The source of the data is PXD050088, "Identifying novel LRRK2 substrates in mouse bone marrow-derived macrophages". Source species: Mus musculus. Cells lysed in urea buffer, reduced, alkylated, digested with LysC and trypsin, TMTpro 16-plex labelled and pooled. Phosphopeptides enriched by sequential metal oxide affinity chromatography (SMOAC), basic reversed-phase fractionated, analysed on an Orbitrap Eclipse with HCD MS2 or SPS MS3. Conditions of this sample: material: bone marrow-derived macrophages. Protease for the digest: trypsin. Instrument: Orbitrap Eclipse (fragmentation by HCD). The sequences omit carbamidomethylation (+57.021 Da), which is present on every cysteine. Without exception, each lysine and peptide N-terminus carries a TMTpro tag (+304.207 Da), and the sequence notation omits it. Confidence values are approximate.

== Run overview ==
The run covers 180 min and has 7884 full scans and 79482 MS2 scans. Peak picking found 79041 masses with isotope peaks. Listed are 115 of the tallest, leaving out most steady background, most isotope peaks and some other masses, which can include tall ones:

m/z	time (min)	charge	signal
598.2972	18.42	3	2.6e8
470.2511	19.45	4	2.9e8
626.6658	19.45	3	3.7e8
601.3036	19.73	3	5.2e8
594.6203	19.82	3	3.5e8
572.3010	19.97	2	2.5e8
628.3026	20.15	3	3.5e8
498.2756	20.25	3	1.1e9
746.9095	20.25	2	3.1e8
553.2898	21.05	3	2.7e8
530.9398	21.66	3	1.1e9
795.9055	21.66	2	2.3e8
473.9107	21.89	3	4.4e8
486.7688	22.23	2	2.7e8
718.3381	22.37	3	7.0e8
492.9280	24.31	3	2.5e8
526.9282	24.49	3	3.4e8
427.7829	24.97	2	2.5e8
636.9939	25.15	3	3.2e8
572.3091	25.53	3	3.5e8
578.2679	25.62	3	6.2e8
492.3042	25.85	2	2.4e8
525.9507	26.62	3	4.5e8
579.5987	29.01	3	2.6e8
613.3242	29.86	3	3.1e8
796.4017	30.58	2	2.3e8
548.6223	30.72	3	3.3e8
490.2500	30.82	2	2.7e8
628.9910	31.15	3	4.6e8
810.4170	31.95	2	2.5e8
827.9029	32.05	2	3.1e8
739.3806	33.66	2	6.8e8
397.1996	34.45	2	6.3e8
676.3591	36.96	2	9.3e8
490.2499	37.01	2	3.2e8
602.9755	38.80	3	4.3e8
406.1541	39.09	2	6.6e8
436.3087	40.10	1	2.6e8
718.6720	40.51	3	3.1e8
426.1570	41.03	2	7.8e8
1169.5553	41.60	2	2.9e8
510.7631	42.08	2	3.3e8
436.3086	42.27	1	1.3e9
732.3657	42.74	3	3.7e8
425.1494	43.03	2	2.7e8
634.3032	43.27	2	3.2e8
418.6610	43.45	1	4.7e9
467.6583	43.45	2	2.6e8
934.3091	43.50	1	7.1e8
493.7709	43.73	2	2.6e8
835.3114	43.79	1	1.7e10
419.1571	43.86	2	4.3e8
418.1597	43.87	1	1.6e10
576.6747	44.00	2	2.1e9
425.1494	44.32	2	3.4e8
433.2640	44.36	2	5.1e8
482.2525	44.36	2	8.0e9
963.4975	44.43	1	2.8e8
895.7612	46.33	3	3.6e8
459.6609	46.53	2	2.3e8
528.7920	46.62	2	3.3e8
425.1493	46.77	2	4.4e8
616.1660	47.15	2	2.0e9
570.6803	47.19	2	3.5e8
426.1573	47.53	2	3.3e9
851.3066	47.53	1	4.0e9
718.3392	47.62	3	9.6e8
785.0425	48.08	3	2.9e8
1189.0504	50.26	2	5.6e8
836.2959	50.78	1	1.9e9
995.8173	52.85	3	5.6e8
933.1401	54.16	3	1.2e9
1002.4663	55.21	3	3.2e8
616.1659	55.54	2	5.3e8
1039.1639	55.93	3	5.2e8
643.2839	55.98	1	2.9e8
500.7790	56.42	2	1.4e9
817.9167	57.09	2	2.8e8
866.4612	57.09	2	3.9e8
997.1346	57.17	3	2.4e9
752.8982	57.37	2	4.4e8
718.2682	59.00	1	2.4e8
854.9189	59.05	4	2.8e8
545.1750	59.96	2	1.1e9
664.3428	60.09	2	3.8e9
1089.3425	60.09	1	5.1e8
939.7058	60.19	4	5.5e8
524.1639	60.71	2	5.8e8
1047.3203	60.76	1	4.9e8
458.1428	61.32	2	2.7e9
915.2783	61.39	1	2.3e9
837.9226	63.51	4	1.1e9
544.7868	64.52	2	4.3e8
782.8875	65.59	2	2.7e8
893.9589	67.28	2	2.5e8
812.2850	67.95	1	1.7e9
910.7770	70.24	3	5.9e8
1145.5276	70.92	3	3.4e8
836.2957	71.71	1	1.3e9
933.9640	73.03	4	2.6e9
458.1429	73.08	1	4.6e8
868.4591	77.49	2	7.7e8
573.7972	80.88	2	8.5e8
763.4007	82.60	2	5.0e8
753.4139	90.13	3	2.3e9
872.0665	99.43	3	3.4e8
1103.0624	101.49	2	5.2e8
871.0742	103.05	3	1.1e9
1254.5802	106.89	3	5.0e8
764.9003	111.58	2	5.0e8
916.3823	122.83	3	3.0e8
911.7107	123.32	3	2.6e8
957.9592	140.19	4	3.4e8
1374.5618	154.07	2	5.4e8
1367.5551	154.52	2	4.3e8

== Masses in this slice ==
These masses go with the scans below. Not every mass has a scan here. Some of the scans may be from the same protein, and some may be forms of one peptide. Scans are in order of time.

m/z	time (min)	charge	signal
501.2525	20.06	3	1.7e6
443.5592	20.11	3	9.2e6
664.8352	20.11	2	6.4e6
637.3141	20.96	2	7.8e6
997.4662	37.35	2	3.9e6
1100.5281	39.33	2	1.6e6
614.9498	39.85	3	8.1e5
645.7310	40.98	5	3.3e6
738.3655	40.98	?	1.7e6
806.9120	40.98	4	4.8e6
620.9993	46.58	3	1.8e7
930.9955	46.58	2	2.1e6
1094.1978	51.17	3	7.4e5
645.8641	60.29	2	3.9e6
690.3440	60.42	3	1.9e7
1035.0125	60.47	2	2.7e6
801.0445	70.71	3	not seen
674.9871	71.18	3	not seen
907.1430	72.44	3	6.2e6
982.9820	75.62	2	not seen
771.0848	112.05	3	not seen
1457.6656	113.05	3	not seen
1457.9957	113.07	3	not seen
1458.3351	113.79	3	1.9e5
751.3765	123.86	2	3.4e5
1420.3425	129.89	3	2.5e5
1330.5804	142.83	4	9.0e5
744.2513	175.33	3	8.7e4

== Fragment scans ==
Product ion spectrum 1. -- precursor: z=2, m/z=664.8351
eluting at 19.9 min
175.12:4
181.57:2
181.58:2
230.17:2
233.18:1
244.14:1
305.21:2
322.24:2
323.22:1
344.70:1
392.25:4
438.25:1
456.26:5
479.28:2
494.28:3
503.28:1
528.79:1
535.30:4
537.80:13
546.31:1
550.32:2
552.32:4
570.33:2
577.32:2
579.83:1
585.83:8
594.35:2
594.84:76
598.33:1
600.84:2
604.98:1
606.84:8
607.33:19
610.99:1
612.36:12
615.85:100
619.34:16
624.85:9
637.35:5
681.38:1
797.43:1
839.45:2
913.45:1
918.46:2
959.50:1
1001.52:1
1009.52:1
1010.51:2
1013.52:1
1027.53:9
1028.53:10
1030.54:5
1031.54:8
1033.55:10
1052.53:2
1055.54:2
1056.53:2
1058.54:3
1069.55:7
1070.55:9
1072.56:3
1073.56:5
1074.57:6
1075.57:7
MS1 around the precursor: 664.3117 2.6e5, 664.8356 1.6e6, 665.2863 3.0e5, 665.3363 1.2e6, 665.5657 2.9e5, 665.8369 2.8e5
Interpretation: SSASPPRS(+79.97)R (highly likely)
From: Negative elongation factor E (Nelfe, P19426)
What each peak is: p-H3PO4 2+ = 615.85, b4-H2O = 619.34, b4 = 637.35, b1 = 392.25, y1 = 175.12, b7 2+ = 494.28, b3 = 550.32, y5-H3PO4 = 594.35, b2 = 479.28, whole tag = 305.21, y8-H3PO4 = 839.45, int(SPPR) = 438.25, y6-H3PO4 = 681.38, b8-H3PO4 2+ = 528.79, y2-H3PO4 = 244.14

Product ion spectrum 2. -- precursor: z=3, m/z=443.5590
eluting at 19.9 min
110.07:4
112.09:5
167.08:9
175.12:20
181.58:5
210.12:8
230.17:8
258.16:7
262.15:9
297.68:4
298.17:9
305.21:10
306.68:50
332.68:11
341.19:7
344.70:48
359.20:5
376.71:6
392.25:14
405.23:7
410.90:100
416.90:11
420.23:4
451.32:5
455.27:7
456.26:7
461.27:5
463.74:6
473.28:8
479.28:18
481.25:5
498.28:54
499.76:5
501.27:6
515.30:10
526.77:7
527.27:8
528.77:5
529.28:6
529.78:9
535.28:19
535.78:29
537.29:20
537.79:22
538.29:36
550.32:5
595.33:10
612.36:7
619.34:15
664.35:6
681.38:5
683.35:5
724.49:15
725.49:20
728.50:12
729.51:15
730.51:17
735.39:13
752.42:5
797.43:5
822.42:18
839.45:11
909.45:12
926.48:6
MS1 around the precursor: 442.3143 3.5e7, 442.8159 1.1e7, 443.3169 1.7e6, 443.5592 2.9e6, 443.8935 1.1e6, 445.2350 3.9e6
Same neutral mass as scan 1, in a different charge state and at about the same time. A modification may sit on another residue here, which would move the fragments between the two sites. Shared peaks include that scan's b1, b2, b3 and y1.
Interpretation: SSAS(+79.97)PPRSR (almost certain)
From: Negative elongation factor E (Nelfe, P19426)
What each peak is: p-H3PO4 3+ = 410.90, y4-NH3 = 498.28, y5 2+ = 306.68, y1 = 175.12, b2 = 479.28, b4-H3PO4 = 619.34, b1 = 392.25, y8-H3PO4 = 839.45, y5-NH3 = 595.33, y4 = 515.30, whole tag = 305.21, y5-NH3 2+ = 298.17, y2 = 262.15, y6-H3PO4 2+ = 341.19, y5 = 612.36, y4 2+ = 258.16, y7-H3PO4 2+ = 376.71, y6-H3PO4 = 681.38, y7-H3PO4 = 752.42, imm(R-NH3) = 112.09, b2-H2O = 461.27, b3 = 550.32, y8-H3PO4 2+ = 420.23, y5-H2O 2+ = 297.68

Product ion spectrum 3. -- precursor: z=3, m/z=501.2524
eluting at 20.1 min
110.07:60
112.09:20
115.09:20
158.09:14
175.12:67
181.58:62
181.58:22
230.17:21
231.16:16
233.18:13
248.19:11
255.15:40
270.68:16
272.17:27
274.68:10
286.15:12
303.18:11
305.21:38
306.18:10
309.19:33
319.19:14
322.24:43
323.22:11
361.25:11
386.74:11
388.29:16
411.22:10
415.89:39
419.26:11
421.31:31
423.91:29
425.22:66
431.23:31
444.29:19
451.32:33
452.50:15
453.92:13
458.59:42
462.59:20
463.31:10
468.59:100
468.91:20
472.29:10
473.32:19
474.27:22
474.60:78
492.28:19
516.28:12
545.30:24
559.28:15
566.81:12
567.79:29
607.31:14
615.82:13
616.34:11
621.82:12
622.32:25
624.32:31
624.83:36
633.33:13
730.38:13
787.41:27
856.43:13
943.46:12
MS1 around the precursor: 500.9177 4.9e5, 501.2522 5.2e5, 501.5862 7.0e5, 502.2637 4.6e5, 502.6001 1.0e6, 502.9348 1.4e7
Interpretation: RSS(+79.97)GGGAATTPR (highly likely); else RS(+79.97)SGGGAATTPR (less likely)
The fragments leave the site open.
From: RNA-binding protein MEX3D (Mex3d, Q3UE17)
What each peak is (best match): p-H3PO4 3+ = 468.59, y1 = 175.12, y2-NH3 = 255.15, whole tag = 305.21, b3-H3PO4 2+ = 309.19, y2 = 272.17, y9 = 787.41, y5 = 545.30, y4 = 474.27, imm(R-NH3) = 112.09, b1 2+ = 231.16, y1-NH3 = 158.09, y10-H3PO4 = 856.43, y8 = 730.38, b9-H3PO4 2+ = 516.28, y11-H3PO4 = 943.46, b10-H3PO4 2+ = 566.81, y6 = 616.34, b2 2+ = 274.68

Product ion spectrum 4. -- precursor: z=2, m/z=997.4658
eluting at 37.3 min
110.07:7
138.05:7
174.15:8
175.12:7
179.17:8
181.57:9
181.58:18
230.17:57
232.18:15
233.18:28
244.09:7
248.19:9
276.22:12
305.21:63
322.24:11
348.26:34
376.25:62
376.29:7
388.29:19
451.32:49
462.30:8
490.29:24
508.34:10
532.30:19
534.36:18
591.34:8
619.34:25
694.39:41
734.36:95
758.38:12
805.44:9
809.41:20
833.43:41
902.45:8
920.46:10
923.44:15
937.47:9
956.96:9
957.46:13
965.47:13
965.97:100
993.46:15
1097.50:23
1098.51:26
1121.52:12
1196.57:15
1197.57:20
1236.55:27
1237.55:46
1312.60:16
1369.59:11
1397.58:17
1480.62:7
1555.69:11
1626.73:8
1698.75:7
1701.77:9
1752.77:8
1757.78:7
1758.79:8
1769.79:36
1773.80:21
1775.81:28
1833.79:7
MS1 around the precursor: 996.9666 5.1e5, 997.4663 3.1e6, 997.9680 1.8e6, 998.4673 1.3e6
Interpretation: ANEDVCQDCM(+15.99)K (almost certain)
From: Prosaposin (Psap, Q61207)
What each peak is: b4 = 734.36, whole tag = 305.21, b1 = 376.25, y1 = 451.32, b5 = 833.43, y3-CH4SO = 694.39, a1 = 348.26, b8 = 1236.55, y6-CH4SO 13C = 1098.51, b3 = 619.34, b2 = 490.29, y6-CH4SO = 1097.50, y4-CH4SO = 809.41, y7-CH4SO 13C = 1197.57, y2-CH4SO = 534.36, b6 = 993.46, y7-CH4SO = 1196.57, a6 = 965.47, b7 = 1121.52, y3 = 758.38, y5-CH4SO = 937.47, a5 = 805.44, a2 = 462.30, a3 = 591.34

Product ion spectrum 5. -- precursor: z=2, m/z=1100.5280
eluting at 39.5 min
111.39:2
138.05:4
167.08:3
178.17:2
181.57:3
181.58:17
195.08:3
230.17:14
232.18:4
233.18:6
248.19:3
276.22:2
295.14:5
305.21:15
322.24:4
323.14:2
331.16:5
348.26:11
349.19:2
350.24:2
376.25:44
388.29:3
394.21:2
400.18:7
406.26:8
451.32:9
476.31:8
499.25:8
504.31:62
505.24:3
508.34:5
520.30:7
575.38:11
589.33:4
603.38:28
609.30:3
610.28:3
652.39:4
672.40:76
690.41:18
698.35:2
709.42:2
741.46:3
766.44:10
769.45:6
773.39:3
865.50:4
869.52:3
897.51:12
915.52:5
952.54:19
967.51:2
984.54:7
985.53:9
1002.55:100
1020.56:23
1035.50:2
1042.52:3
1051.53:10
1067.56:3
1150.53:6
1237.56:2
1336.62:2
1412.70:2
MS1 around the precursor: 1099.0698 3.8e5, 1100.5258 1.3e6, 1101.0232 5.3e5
Interpretation: TNS(+79.97)TGGSSGN(+0.98)SVGGGSGK (highly likely)
From: ELKS/Rab6-interacting/CAST family member 1 (Erc1, Q99MI1)
What each peak is: y8 = 952.54, whole tag = 305.21, y6 = 766.44, p-H3PO4 2+ = 1051.53, y1 = 451.32, b1 = 406.26, b2 = 520.30, b10-H3PO4 = 1150.53, y2 = 508.34, b3-H3PO4 = 589.33, y4 = 652.39, y7 = 865.50, y9 = 1067.56, b12-H3PO4 = 1336.62, y14 = 1412.70, y5 = 709.42, b11-H3PO4 = 1237.56, b9-H3PO4 = 1035.50

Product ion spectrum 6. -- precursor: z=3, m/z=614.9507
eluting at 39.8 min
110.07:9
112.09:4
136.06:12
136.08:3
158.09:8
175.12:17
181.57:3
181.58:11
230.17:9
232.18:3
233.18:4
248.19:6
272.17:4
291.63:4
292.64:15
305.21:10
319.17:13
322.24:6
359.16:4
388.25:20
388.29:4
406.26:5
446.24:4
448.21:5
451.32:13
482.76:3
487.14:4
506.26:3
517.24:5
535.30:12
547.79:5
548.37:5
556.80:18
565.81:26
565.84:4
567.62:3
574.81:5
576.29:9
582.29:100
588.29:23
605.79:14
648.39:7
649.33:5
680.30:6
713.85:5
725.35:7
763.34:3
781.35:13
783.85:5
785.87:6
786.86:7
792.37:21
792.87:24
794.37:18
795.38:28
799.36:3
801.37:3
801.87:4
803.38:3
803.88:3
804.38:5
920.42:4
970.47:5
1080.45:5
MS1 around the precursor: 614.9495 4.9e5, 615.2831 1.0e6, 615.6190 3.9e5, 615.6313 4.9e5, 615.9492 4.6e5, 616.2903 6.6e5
Interpretation: TELCRTYS(+79.97)ESGR (almost certain)
From: mRNA decay activator protein ZFP36 (Zfp36, P22893)
What each peak is: p-H3PO4 3+ = 582.29, y1 = 175.12, y10-H3PO4 2+ = 605.79, y3 = 319.17, y7-H3PO4 = 781.35, b2 = 535.30, whole tag = 305.21, y1-NH3 = 158.09, b3 = 648.39, y6-H3PO4 = 680.30, b1 = 406.26, y4 = 448.21, y5-H3PO4 = 517.24, b9-H3PO4 2+ = 713.85, b8-H3PO4 2+ = 649.33, imm(R-NH3) = 112.09, b5 2+ = 482.76, imm(Y) = 136.08

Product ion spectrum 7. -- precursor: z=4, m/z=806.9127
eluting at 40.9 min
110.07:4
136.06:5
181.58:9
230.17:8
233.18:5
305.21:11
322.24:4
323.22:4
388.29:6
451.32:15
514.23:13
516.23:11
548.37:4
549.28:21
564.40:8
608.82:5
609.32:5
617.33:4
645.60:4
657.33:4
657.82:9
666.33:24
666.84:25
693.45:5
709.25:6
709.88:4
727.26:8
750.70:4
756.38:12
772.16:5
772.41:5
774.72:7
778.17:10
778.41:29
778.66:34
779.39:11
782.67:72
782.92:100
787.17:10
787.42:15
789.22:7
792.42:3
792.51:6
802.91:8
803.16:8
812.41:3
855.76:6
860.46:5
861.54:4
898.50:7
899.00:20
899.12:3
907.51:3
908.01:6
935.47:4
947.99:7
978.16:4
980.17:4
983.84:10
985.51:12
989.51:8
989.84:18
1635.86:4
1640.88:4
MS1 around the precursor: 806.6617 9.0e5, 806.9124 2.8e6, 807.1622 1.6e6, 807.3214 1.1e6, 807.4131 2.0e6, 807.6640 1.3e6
Interpretation: EDSRPGNRDPQPAAQARDS(+79.97)VELK (highly likely)
From: Solute carrier family 38 member 10 (Slc38a10, Q5I012)
What each peak is: b9 2+ 13C = 666.84, b9 2+ = 666.33, b2 = 549.28, y1 = 451.32, whole tag = 305.21, y18 3+ = 779.39, b9-NH3 2+ = 657.82, y2 = 564.40, y14-H3PO4 2+ = 898.50, y4 = 792.51, y3 = 693.45, b8 2+ 13C = 609.32, b8 2+ = 608.82, y5-H3PO4 = 861.54, b9-H2O 2+ = 657.33, b4 = 792.42

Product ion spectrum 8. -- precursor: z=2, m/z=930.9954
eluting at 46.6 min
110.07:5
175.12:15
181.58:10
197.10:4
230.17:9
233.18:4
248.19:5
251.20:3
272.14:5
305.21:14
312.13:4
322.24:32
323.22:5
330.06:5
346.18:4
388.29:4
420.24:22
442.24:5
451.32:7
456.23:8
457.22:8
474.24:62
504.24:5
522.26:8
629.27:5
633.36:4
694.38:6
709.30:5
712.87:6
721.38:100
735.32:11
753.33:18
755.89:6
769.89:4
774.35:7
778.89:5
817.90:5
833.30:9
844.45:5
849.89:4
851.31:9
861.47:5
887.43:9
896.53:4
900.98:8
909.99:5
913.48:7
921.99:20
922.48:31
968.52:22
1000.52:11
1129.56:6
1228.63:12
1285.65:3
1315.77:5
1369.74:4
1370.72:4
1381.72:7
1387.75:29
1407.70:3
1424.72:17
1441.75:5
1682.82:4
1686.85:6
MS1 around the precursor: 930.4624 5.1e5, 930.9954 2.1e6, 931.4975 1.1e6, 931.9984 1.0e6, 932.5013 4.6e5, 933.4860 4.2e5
Interpretation: N(+0.98)GRVEIIANDQGNR (almost certain)
From: Endoplasmic reticulum chaperone BiP (Hspa5, P20029)
What each peak is: y13 2+ = 721.38, y4 = 474.24, p-NH3 2+ = 922.48, b10 = 1387.75, b1 = 420.24, p-H2O 2+ = 921.99, y13-NH3 = 1424.72, y1 = 175.12, whole tag = 305.21, y11 = 1228.63, y9 = 1000.52, y8 = 887.43, y4-H2O = 456.23, y4-NH3 = 457.22, y7 = 774.35, y10 = 1129.56, y13-NH3 2+ = 712.87, b10 2+ = 694.38, y2-NH3 = 272.14, b5 = 861.47, b5-NH3 = 844.45, y13 = 1441.75, int(GRVE) = 442.24, y3 = 346.18, b3 = 633.36, b10-NH3 = 1370.72, b10-H2O = 1369.74

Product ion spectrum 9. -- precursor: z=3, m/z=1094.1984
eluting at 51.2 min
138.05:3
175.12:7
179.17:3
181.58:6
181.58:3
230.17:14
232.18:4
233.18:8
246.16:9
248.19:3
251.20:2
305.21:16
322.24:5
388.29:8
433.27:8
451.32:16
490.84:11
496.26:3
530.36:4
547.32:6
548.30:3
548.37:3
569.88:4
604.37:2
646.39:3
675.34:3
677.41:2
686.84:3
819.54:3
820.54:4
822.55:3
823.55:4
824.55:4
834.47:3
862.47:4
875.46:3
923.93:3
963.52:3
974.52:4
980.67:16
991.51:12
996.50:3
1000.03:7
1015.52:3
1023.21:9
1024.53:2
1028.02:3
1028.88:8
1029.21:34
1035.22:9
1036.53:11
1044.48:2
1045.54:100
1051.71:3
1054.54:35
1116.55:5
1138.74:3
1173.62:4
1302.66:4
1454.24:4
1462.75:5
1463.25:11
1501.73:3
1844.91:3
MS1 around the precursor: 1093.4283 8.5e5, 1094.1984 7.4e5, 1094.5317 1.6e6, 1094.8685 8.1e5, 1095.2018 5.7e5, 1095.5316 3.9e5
Interpretation: QGRSEEIS(+79.97)ES(+79.97)ESEETSAPKK (less likely); else QGRSEEIS(+79.97)ESES(+79.97)EETSAPKK (less likely); else QGRSEEISES(+79.97)ES(+79.97)EETSAPKK (less likely); else QGRSEEIS(+79.97)ESESEET(+79.97)SAPKK (less likely)
The fragments leave the site open.
From: Atrophin-1 (Atn1, O35126)
What each peak is (best match): whole tag = 305.21, y3 = 980.67, y1 = 451.32, b6 = 991.51, y3 2+ = 490.84, b1 = 433.27, b9-H3PO4 = 1302.66, b5 = 862.47, b8-H3PO4 = 1173.62, y5 2+ = 569.88, a5 = 834.47, y5 = 1138.74, y4 = 1051.71, b6 2+ = 496.26, a6 = 963.52, b3 = 646.39

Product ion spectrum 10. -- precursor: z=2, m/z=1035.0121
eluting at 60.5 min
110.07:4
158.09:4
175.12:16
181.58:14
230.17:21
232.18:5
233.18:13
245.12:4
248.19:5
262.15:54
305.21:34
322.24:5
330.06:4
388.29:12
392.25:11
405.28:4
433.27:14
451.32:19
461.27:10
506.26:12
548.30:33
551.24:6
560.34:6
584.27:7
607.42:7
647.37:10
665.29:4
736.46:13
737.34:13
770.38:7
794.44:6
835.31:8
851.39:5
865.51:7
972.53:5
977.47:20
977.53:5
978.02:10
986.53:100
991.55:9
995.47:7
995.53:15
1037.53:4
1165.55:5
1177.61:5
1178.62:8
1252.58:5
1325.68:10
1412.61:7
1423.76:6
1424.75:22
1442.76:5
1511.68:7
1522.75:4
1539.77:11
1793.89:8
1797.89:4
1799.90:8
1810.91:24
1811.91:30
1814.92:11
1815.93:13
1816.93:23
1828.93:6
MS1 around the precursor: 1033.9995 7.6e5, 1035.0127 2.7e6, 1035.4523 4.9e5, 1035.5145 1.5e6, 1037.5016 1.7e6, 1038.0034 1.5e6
Interpretation: QDVFGEGS(+79.97)EERK (almost certain)
From: Solute carrier family 38 member 10 (Slc38a10, Q5I012)
What each peak is: whole tag = 305.21, b2 = 548.30, y1 = 451.32, b1 = 433.27, y3 = 736.46, b3 = 647.37, y6-H3PO4 = 991.55, y4 = 865.51, y2 = 607.42, b4 = 794.44, y10-H3PO4 = 1423.76, y8-H3PO4 = 1177.61, a1 = 405.28, b7 = 1037.53

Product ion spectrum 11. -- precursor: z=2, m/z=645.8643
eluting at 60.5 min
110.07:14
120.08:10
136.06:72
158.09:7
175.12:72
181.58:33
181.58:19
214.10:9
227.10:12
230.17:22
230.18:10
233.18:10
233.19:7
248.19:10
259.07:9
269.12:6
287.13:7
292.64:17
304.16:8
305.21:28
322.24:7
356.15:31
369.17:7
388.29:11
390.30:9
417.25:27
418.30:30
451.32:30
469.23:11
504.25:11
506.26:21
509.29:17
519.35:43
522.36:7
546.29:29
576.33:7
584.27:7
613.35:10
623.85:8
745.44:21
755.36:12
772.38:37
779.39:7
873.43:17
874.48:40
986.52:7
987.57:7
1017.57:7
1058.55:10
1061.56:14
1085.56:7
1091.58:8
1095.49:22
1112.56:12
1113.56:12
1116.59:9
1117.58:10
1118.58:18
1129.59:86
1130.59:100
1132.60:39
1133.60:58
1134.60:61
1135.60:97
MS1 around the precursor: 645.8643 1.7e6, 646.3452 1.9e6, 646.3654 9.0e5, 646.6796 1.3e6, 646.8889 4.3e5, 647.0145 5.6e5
Interpretation: LTPEEIER (almost certain)
From: Endoplasmic reticulum chaperone BiP (Hspa5, P20029)
What each peak is: y1 = 175.12, b2 = 519.35, b5 = 874.48, y6 = 772.38, int(PEE) = 356.15, b1 = 418.30, y4 = 546.29, whole tag = 305.21, y3 = 417.25, b4 = 745.44, y7 = 873.43, y6-NH3 = 755.36, int(PEEI) = 469.23, a1 = 390.30, y2 = 304.16, y1-NH3 = 158.09, y2-NH3 = 287.13, b6 = 987.57

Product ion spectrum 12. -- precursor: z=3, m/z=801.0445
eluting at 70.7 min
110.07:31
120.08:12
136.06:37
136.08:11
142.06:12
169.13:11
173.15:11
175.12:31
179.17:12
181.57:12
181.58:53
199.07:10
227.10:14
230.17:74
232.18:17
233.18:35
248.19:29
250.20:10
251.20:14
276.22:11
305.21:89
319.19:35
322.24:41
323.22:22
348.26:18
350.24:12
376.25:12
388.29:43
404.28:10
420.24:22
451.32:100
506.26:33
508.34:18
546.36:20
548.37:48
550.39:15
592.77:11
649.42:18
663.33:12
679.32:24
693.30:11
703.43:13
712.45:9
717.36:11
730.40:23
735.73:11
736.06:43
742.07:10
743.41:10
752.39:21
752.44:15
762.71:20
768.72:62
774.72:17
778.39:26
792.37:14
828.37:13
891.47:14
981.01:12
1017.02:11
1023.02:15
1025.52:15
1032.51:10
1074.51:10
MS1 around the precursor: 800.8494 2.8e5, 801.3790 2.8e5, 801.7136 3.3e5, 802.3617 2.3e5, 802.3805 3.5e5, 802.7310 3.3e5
Interpretation: unassigned

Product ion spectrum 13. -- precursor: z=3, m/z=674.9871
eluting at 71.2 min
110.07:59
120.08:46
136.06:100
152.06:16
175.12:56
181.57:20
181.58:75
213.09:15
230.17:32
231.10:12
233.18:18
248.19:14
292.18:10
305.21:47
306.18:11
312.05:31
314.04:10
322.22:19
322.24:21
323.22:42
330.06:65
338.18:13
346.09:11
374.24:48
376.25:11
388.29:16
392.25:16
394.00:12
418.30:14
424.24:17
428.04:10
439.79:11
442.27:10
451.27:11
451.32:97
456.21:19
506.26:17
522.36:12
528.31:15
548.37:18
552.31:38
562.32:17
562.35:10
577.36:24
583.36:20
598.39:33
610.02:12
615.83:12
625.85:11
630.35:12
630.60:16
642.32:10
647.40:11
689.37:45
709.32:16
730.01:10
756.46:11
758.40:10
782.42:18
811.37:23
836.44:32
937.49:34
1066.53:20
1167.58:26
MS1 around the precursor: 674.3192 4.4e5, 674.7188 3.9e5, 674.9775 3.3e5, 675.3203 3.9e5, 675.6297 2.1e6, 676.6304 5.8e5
Interpretation: S(+79.97)PGTETETFHTIYR (almost certain)
From: Transmembrane protein 186 (Tmem186, Q9CR76)
What each peak is: imm(H) = 110.07, y1 = 175.12, whole tag = 305.21, imm(F) = 120.08, y5 = 689.37, y4 = 552.31, y7 = 937.49, y6 = 836.44, y9 = 1167.58, y8 = 1066.53, b4-H2O = 709.32, b3-H3PO4 = 528.31, y2 = 338.18, y3 = 451.27, b5-H3PO4 = 758.40, p-H3PO4 3+ = 642.32

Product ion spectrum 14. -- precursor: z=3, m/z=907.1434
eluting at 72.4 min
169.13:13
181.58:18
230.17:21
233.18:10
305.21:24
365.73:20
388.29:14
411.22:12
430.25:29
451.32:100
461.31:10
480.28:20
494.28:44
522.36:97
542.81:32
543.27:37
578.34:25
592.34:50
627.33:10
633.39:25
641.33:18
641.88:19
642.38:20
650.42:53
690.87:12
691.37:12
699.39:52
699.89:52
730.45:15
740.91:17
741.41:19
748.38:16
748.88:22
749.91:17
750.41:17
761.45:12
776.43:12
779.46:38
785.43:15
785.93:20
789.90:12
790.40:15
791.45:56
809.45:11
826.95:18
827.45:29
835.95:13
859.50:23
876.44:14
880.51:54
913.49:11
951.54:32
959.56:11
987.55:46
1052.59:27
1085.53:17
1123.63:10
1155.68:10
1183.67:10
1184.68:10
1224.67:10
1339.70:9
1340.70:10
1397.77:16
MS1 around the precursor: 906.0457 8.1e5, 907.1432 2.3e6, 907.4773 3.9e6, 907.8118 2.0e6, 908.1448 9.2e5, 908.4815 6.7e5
Interpretation: RSLS(+79.97)EQPVVDTATATEQAK (more likely than not); else RS(+79.97)LSEQPVVDTATATEQAK (less likely)
The fragments leave the site open.
From: Negative elongation factor E (Nelfe, P19426)
What each peak is (best match): y1 = 451.32, y2 = 522.36, y5 = 880.51, y3 = 650.42, b10-H3PO4 2+ 13C = 699.89, b10-H3PO4 2+ = 699.39, b8-H3PO4 2+ = 592.34, b6-H3PO4 = 987.55, b6-H3PO4 2+ = 494.28, y4 = 779.46, b6 2+ = 543.27, b7-H3PO4 2+ = 542.81, y6 = 951.54, b5-H3PO4 2+ = 430.25, y7 = 1052.59, y3-NH3 = 633.39, whole tag = 305.21, b5-H3PO4 = 859.50, b10 2+ 13C = 748.88, b9-H3PO4 2+ 13C = 642.38, b4-H3PO4 2+ = 365.73, b12-H3PO4 2+ 13C = 785.93, b9-H3PO4 2+ = 641.88, b8 2+ = 641.33, b11-H3PO4 2+ 13C = 750.41, b11-H3PO4 2+ = 749.91, b6 = 1085.53, b10-H3PO4 = 1397.77, b10 2+ = 748.38, b4-H3PO4 = 730.45, b11-H2O 2+ 13C = 790.40, b12-H3PO4 2+ = 785.43, b13-H3PO4 2+ = 835.95, b9 2+ 13C = 691.37, int(PVVD) = 411.22, b9 2+ = 690.87, b11-H2O 2+ = 789.90, y4-H2O = 761.45, y10 13C = 1340.70, b8-H3PO4 13C = 1184.68, b8-H3PO4 = 1183.67, y9 = 1224.67, y8 = 1123.63, b1 = 461.31, y10 = 1339.70

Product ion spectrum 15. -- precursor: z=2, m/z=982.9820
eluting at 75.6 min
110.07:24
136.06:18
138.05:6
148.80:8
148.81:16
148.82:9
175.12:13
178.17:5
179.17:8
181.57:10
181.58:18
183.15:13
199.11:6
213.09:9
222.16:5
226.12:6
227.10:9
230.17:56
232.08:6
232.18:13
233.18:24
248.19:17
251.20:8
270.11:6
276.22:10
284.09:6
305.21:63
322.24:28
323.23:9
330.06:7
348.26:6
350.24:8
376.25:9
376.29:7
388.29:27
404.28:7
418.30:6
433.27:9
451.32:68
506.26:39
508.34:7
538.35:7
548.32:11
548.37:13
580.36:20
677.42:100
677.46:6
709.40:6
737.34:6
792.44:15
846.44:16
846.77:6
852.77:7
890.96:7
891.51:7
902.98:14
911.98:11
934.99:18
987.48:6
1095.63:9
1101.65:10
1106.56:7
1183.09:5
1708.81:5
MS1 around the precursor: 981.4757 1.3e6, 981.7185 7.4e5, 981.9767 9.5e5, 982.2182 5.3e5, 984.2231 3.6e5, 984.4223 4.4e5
Interpretation: no peptide assigned

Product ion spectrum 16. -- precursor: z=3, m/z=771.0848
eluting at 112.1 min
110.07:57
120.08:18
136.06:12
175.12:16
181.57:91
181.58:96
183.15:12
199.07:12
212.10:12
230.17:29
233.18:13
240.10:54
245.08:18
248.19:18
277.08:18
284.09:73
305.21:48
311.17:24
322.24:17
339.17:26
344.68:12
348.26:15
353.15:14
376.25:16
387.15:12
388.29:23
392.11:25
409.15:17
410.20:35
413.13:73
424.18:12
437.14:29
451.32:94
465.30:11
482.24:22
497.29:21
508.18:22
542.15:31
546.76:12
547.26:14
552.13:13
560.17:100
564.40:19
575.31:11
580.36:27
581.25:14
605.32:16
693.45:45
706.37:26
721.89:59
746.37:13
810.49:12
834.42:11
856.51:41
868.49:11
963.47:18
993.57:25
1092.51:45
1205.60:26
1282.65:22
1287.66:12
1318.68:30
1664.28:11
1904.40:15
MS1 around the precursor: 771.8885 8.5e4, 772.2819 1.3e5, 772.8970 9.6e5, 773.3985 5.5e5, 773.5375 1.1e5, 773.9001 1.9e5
Interpretation: DNATQEEILHYLEK (almost certain)
From: Prosaposin (Psap, Q61207)
What each peak is: y1 = 451.32, imm(H) = 110.07, whole tag = 305.21, b7 = 1092.51, y3 = 693.45, y4 = 856.51, b9 = 1318.68, y2 = 580.36, b4 = 706.37, b8 = 1205.60, y5 = 993.57, y5 2+ = 497.29, b6 = 963.47, b3 = 605.32, int(QEE) = 387.15, b5 = 834.42

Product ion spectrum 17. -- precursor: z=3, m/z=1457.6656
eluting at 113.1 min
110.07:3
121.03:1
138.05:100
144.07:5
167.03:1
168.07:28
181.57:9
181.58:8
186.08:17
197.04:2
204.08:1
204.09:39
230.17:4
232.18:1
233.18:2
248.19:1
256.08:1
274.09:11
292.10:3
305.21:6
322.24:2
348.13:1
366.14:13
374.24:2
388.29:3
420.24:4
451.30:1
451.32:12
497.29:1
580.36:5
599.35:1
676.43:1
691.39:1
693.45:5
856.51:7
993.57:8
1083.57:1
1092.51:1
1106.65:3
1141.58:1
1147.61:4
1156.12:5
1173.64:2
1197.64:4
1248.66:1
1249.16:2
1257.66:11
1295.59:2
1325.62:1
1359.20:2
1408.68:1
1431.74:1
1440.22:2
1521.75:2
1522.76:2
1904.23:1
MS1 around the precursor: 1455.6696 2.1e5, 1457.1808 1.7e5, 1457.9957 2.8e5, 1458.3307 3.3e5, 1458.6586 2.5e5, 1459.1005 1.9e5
Interpretation: DNATQEEILHYLEK, glycosylated (about 2060 Da of glycan, composition uncertain) (highly likely)
From: Prosaposin (Psap, Q61207)
What each peak is: oxonium HexNAc fragment = 138.05, oxonium HexNAc = 204.09, oxonium HexNAc-2H2O = 168.07, oxonium HexNAc-H2O = 186.08, oxonium HexHexNAc = 366.14, y1 = 451.32, oxonium NeuAc-H2O = 274.09, Y1 2+ = 1257.66, y5 = 993.57, y4 = 856.51, whole tag = 305.21, oxonium HexNAc fragment = 144.07, y2 = 580.36, Y0 2+ = 1156.12, y3 = 693.45, b1 = 420.24, y6 = 1106.65, oxonium NeuAc = 292.10, imm(H) = 110.07, Y3 2+ = 1440.22, Y2 2+ = 1359.20, b7 = 1092.51, y5 2+ = 497.29

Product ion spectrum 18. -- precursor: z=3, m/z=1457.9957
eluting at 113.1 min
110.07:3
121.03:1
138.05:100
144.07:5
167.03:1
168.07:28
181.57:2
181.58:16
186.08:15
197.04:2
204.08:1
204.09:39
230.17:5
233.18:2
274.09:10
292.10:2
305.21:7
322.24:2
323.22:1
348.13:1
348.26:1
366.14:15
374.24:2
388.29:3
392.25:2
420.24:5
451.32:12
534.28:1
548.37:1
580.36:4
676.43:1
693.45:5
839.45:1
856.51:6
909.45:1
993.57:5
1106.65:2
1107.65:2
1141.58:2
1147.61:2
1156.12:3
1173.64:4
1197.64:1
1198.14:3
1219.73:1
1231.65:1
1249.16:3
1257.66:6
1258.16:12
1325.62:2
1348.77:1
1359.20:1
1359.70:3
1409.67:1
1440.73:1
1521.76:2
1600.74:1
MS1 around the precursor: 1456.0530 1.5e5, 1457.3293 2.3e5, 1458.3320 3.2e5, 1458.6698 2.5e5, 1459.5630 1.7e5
Interpretation: DNATQEEILHYLEK with an N-glycan of about 2061 Da, composition not settled (highly likely)
From: Prosaposin (Psap, Q61207)
What each peak is: oxonium HexNAc fragment = 138.05, oxonium HexNAc = 204.09, oxonium HexNAc-2H2O = 168.07, oxonium HexNAc-H2O = 186.08, oxonium HexHexNAc = 366.14, Y1 2+ 13C = 1258.16, y1 = 451.32, whole tag = 305.21, Y1 2+ = 1257.66, y4 = 856.51, b1 = 420.24, y5 = 993.57, oxonium HexNAc fragment = 144.07, y3 = 693.45, y2 = 580.36, Y2 2+ 13C = 1359.70, Y0 2+ = 1156.12, imm(H) = 110.07, y6 13C = 1107.65, y6 = 1106.65, a1 = 392.25, y7 = 1219.73, b2 = 534.28, Y2 2+ = 1359.20, y8 = 1348.77

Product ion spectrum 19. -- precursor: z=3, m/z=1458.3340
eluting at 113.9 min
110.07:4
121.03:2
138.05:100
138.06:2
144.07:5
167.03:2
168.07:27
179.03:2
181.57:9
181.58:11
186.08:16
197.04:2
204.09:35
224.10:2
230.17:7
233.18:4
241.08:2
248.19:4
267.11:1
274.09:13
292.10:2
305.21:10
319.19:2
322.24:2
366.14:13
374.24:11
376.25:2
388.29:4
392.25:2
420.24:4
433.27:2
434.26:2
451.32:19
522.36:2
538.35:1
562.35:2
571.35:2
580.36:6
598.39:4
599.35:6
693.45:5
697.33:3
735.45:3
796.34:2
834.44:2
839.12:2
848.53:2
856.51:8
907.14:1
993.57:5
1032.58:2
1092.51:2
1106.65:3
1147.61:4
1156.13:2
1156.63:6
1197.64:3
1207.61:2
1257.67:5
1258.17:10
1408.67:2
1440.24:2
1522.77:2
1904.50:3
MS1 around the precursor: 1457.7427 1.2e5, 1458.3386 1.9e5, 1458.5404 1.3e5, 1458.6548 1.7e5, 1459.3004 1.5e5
Interpretation: DNATQEEILHYLEK plus an N-glycan near 2061 Da; its composition is open, taking the precursor as the M+1 isotope peak (highly likely)
From: Prosaposin (Psap, Q61207)
What each peak is: oxonium HexNAc fragment = 138.05, oxonium HexNAc = 204.09, oxonium HexNAc-2H2O = 168.07, y1 = 451.32, oxonium HexNAc-H2O = 186.08, oxonium HexHexNAc = 366.14, whole tag = 305.21, Y1 2+ 13C = 1258.17, y4 = 856.51, y2 = 580.36, Y1 2+ = 1257.67, oxonium HexNAc fragment = 144.07, y5 = 993.57, y3 = 693.45, imm(H) = 110.07, b1 = 420.24, y6 = 1106.65, a1 = 392.25, b7 = 1092.51, Y0 2+ = 1156.13, Y3 2+ = 1440.24, y2-H2O = 562.35

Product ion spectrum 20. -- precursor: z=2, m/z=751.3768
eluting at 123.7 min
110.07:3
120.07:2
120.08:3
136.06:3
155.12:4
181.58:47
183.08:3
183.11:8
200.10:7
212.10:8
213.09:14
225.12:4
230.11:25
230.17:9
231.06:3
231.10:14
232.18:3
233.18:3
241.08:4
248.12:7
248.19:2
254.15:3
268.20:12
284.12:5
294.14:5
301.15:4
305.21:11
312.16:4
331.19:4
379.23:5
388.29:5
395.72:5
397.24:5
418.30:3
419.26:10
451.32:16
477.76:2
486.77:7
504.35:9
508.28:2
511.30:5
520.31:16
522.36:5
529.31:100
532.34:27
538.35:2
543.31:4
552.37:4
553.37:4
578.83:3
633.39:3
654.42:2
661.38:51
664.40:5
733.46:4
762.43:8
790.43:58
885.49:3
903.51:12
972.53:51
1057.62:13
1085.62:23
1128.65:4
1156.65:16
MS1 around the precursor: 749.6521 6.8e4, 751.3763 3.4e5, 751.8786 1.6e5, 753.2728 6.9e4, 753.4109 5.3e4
Interpretation: GGLEELS(+79.97)LAQT (almost certain)
From: H(+)/Cl(-) exchange transporter 7 (Clcn7, O70496)
What each peak is: b5 = 790.43, b7-H3PO4 = 972.53, b4 = 661.38, b3 = 532.34, y2-H2O = 230.11, b8-H3PO4 = 1085.62, b9-H3PO4 = 1156.65, y2-NH3 = 231.10, b6 = 903.51, whole tag = 305.21, b2 = 419.26, a3 = 504.35, a5 = 762.43, int(AQ) = 200.10, y2 = 248.12, y3-H2O = 301.15, a4 = 633.39, b6-H2O = 885.49, y1 = 120.07

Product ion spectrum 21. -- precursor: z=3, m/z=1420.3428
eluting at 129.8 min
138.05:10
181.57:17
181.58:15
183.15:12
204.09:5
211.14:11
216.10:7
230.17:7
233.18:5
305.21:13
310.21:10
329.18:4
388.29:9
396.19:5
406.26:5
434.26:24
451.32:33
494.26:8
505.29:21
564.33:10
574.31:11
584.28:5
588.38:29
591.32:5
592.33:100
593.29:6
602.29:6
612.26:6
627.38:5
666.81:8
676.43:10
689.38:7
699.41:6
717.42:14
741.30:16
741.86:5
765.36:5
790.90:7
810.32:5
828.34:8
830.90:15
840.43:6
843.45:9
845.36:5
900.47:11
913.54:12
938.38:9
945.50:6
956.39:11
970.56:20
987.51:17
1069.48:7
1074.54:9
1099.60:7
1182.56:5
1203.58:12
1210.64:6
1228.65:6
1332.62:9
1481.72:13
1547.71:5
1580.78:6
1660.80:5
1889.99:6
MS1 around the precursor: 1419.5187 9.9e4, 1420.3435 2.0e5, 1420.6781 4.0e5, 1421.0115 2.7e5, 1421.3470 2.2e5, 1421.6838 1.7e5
Interpretation: EASPPGGSSEESQLLISAEPIVVS(+79.97)S(+79.97)DEEGPVEHK (about even); else EASPPGGSSEESQLLIS(+79.97)AEPIVVS(+79.97)SDEEGPVEHK (less likely); else EASPPGGSSEESQLLIS(+79.97)AEPIVVSS(+79.97)DEEGPVEHK (less likely)
The fragments leave the site open.
From: Sentrin-specific protease 7 (Senp7, Q8BUH8)
What each peak is (best match): b3 = 592.33, y1 = 451.32, y2 = 588.38, b1 = 434.26, b2 = 505.29, y6 = 970.56, b8 = 987.51, y3 = 717.42, whole tag = 305.21, y5 = 913.54, int(PI-CO) = 183.15, b10 = 1203.58, b3-H2O = 574.31, int(PI) = 211.14, b7 = 900.47, int(PIV) = 310.21, a3 = 564.33, b6 = 843.45, b9 = 1074.54, b11 = 1332.62, int(SQ) = 216.10, b4 = 689.38, y7 = 1099.60, y8-H2O = 1210.64, y3-H2O = 699.41, y8 = 1228.65, a1 = 406.26, b13 = 1547.71, int(PPGGS) = 396.19, b14 = 1660.80, int(SQL) = 329.18

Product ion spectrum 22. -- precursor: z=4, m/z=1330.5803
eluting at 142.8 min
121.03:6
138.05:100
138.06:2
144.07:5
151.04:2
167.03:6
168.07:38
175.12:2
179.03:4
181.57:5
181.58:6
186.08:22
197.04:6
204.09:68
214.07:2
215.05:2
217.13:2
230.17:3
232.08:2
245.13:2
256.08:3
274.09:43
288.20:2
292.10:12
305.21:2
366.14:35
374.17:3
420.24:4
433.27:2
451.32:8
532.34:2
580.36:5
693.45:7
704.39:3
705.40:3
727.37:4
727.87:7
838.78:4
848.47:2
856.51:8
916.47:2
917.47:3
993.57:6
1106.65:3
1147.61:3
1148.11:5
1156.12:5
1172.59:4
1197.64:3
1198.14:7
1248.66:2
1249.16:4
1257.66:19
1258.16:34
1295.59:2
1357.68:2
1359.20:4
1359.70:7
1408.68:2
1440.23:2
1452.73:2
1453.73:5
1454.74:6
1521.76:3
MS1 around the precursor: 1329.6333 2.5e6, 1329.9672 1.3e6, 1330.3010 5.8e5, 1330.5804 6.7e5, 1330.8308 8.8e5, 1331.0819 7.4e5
Interpretation: DNATQEEILHYLEK, glycosylated (about 3008 Da of glycan, composition uncertain) (highly likely)
From: Prosaposin (Psap, Q61207)
What each peak is: oxonium HexNAc fragment = 138.05, oxonium HexNAc = 204.09, oxonium NeuAc-H2O = 274.09, oxonium HexNAc-2H2O = 168.07, oxonium HexHexNAc = 366.14, Y1 2+ 13C = 1258.16, oxonium HexNAc-H2O = 186.08, Y1 2+ = 1257.66, oxonium NeuAc = 292.10, y4 = 856.51, y1 = 451.32, Y2 2+ 13C = 1359.70, y3 = 693.45, y5 = 993.57, oxonium HexNAc fragment = 144.07, Y0 2+ = 1156.12, y2 = 580.36, Y1 3+ = 838.78, Y2 2+ = 1359.20, b1 = 420.24, y6 = 1106.65, whole tag = 305.21, Y3 2+ = 1440.23

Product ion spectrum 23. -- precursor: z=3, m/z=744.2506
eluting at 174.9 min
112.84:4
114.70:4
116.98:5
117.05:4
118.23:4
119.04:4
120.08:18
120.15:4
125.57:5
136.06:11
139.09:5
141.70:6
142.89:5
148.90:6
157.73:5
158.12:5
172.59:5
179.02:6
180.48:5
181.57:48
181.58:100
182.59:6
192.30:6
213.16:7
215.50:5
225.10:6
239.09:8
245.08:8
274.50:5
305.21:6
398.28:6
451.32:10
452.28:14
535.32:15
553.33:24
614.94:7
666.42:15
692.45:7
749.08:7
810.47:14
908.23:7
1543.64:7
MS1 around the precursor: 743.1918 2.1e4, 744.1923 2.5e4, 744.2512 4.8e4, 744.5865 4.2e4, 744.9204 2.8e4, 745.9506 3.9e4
Interpretation: no reliable match

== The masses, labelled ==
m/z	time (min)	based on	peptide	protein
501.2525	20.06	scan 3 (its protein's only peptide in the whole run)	RSS(+79.97)GGGAATTPR (site uncertain)	Mex3d (rests on one peptide)
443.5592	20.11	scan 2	SSAS(+79.97)PPRSR	Nelfe
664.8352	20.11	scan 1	SSASPPRS(+79.97)R	Nelfe
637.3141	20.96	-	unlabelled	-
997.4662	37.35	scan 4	ANEDVCQDCM(+15.99)K	Psap
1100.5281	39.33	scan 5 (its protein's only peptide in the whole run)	TNS(+79.97)TGGSSGN(+0.98)SVGGGSGK	Erc1 (rests on one peptide)
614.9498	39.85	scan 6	TELCRTYS(+79.97)ESGR	Zfp36
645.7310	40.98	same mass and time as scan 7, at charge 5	EDSRPGNRDPQPAAQARDS(+79.97)VELK	Slc38a10
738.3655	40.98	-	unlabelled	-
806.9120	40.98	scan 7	EDSRPGNRDPQPAAQARDS(+79.97)VELK	Slc38a10
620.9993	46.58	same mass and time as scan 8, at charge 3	N(+0.98)GRVEIIANDQGNR	Hspa5
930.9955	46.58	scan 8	N(+0.98)GRVEIIANDQGNR	Hspa5
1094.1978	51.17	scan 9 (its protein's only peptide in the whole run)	QGRSEEIS(+79.97)ES(+79.97)ESEETSAPKK (site uncertain)	Atn1 (rests on one peptide)
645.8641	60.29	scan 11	LTPEEIER	Hspa5
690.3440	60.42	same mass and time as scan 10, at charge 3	QDVFGEGS(+79.97)EERK	Slc38a10
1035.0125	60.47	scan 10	QDVFGEGS(+79.97)EERK	Slc38a10
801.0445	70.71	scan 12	unlabelled	-
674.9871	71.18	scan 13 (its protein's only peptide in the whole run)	S(+79.97)PGTETETFHTIYR	Tmem186 (rests on one peptide)
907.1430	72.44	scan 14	RSLS(+79.97)EQPVVDTATATEQAK (site uncertain)	Nelfe
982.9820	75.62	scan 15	unlabelled	-
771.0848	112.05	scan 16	DNATQEEILHYLEK	Psap
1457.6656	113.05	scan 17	DNATQEEILHYLEK carrying about 2060 Da of N-glycan of unsettled composition	Psap
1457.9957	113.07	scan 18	DNATQEEILHYLEK, glycosylated (about 2061 Da of glycan, composition uncertain)	Psap
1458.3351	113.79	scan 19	DNATQEEILHYLEK carrying about 2061 Da of N-glycan of unsettled composition, taking the precursor as the M+1 isotope peak	Psap
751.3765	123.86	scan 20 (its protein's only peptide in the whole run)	GGLEELS(+79.97)LAQT	Clcn7 (rests on one peptide)
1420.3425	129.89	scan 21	EASPPGGSSEESQLLISAEPIVVS(+79.97)S(+79.97)DEEGPVEHK (site uncertain)	Senp7
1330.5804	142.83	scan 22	DNATQEEILHYLEK carrying about 3008 Da of N-glycan of unsettled composition	Psap
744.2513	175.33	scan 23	unlabelled	-

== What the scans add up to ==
- Scans 1, 2 and 14: 2 peptides of Negative elongation factor E (Nelfe, P19426). These scans cover residues 48-66 and 178-186 of its 375 residues.
- Scans 4, 16, 17, 18, 19 and 22: 2 peptides of Prosaposin (Psap, Q61207). These scans cover residues 79-92 and 192-202 of its 557 residues.
- Scans 7 and 10: 2 peptides of Solute carrier family 38 member 10 (Slc38a10, Q5I012). These scans cover residues 590-612 and 880-891 of its 1090 residues.
- Scans 8 and 11: 2 peptides of Endoplasmic reticulum chaperone BiP (Hspa5, P20029). These scans cover residues 48-61 and 534-541 of its 655 residues.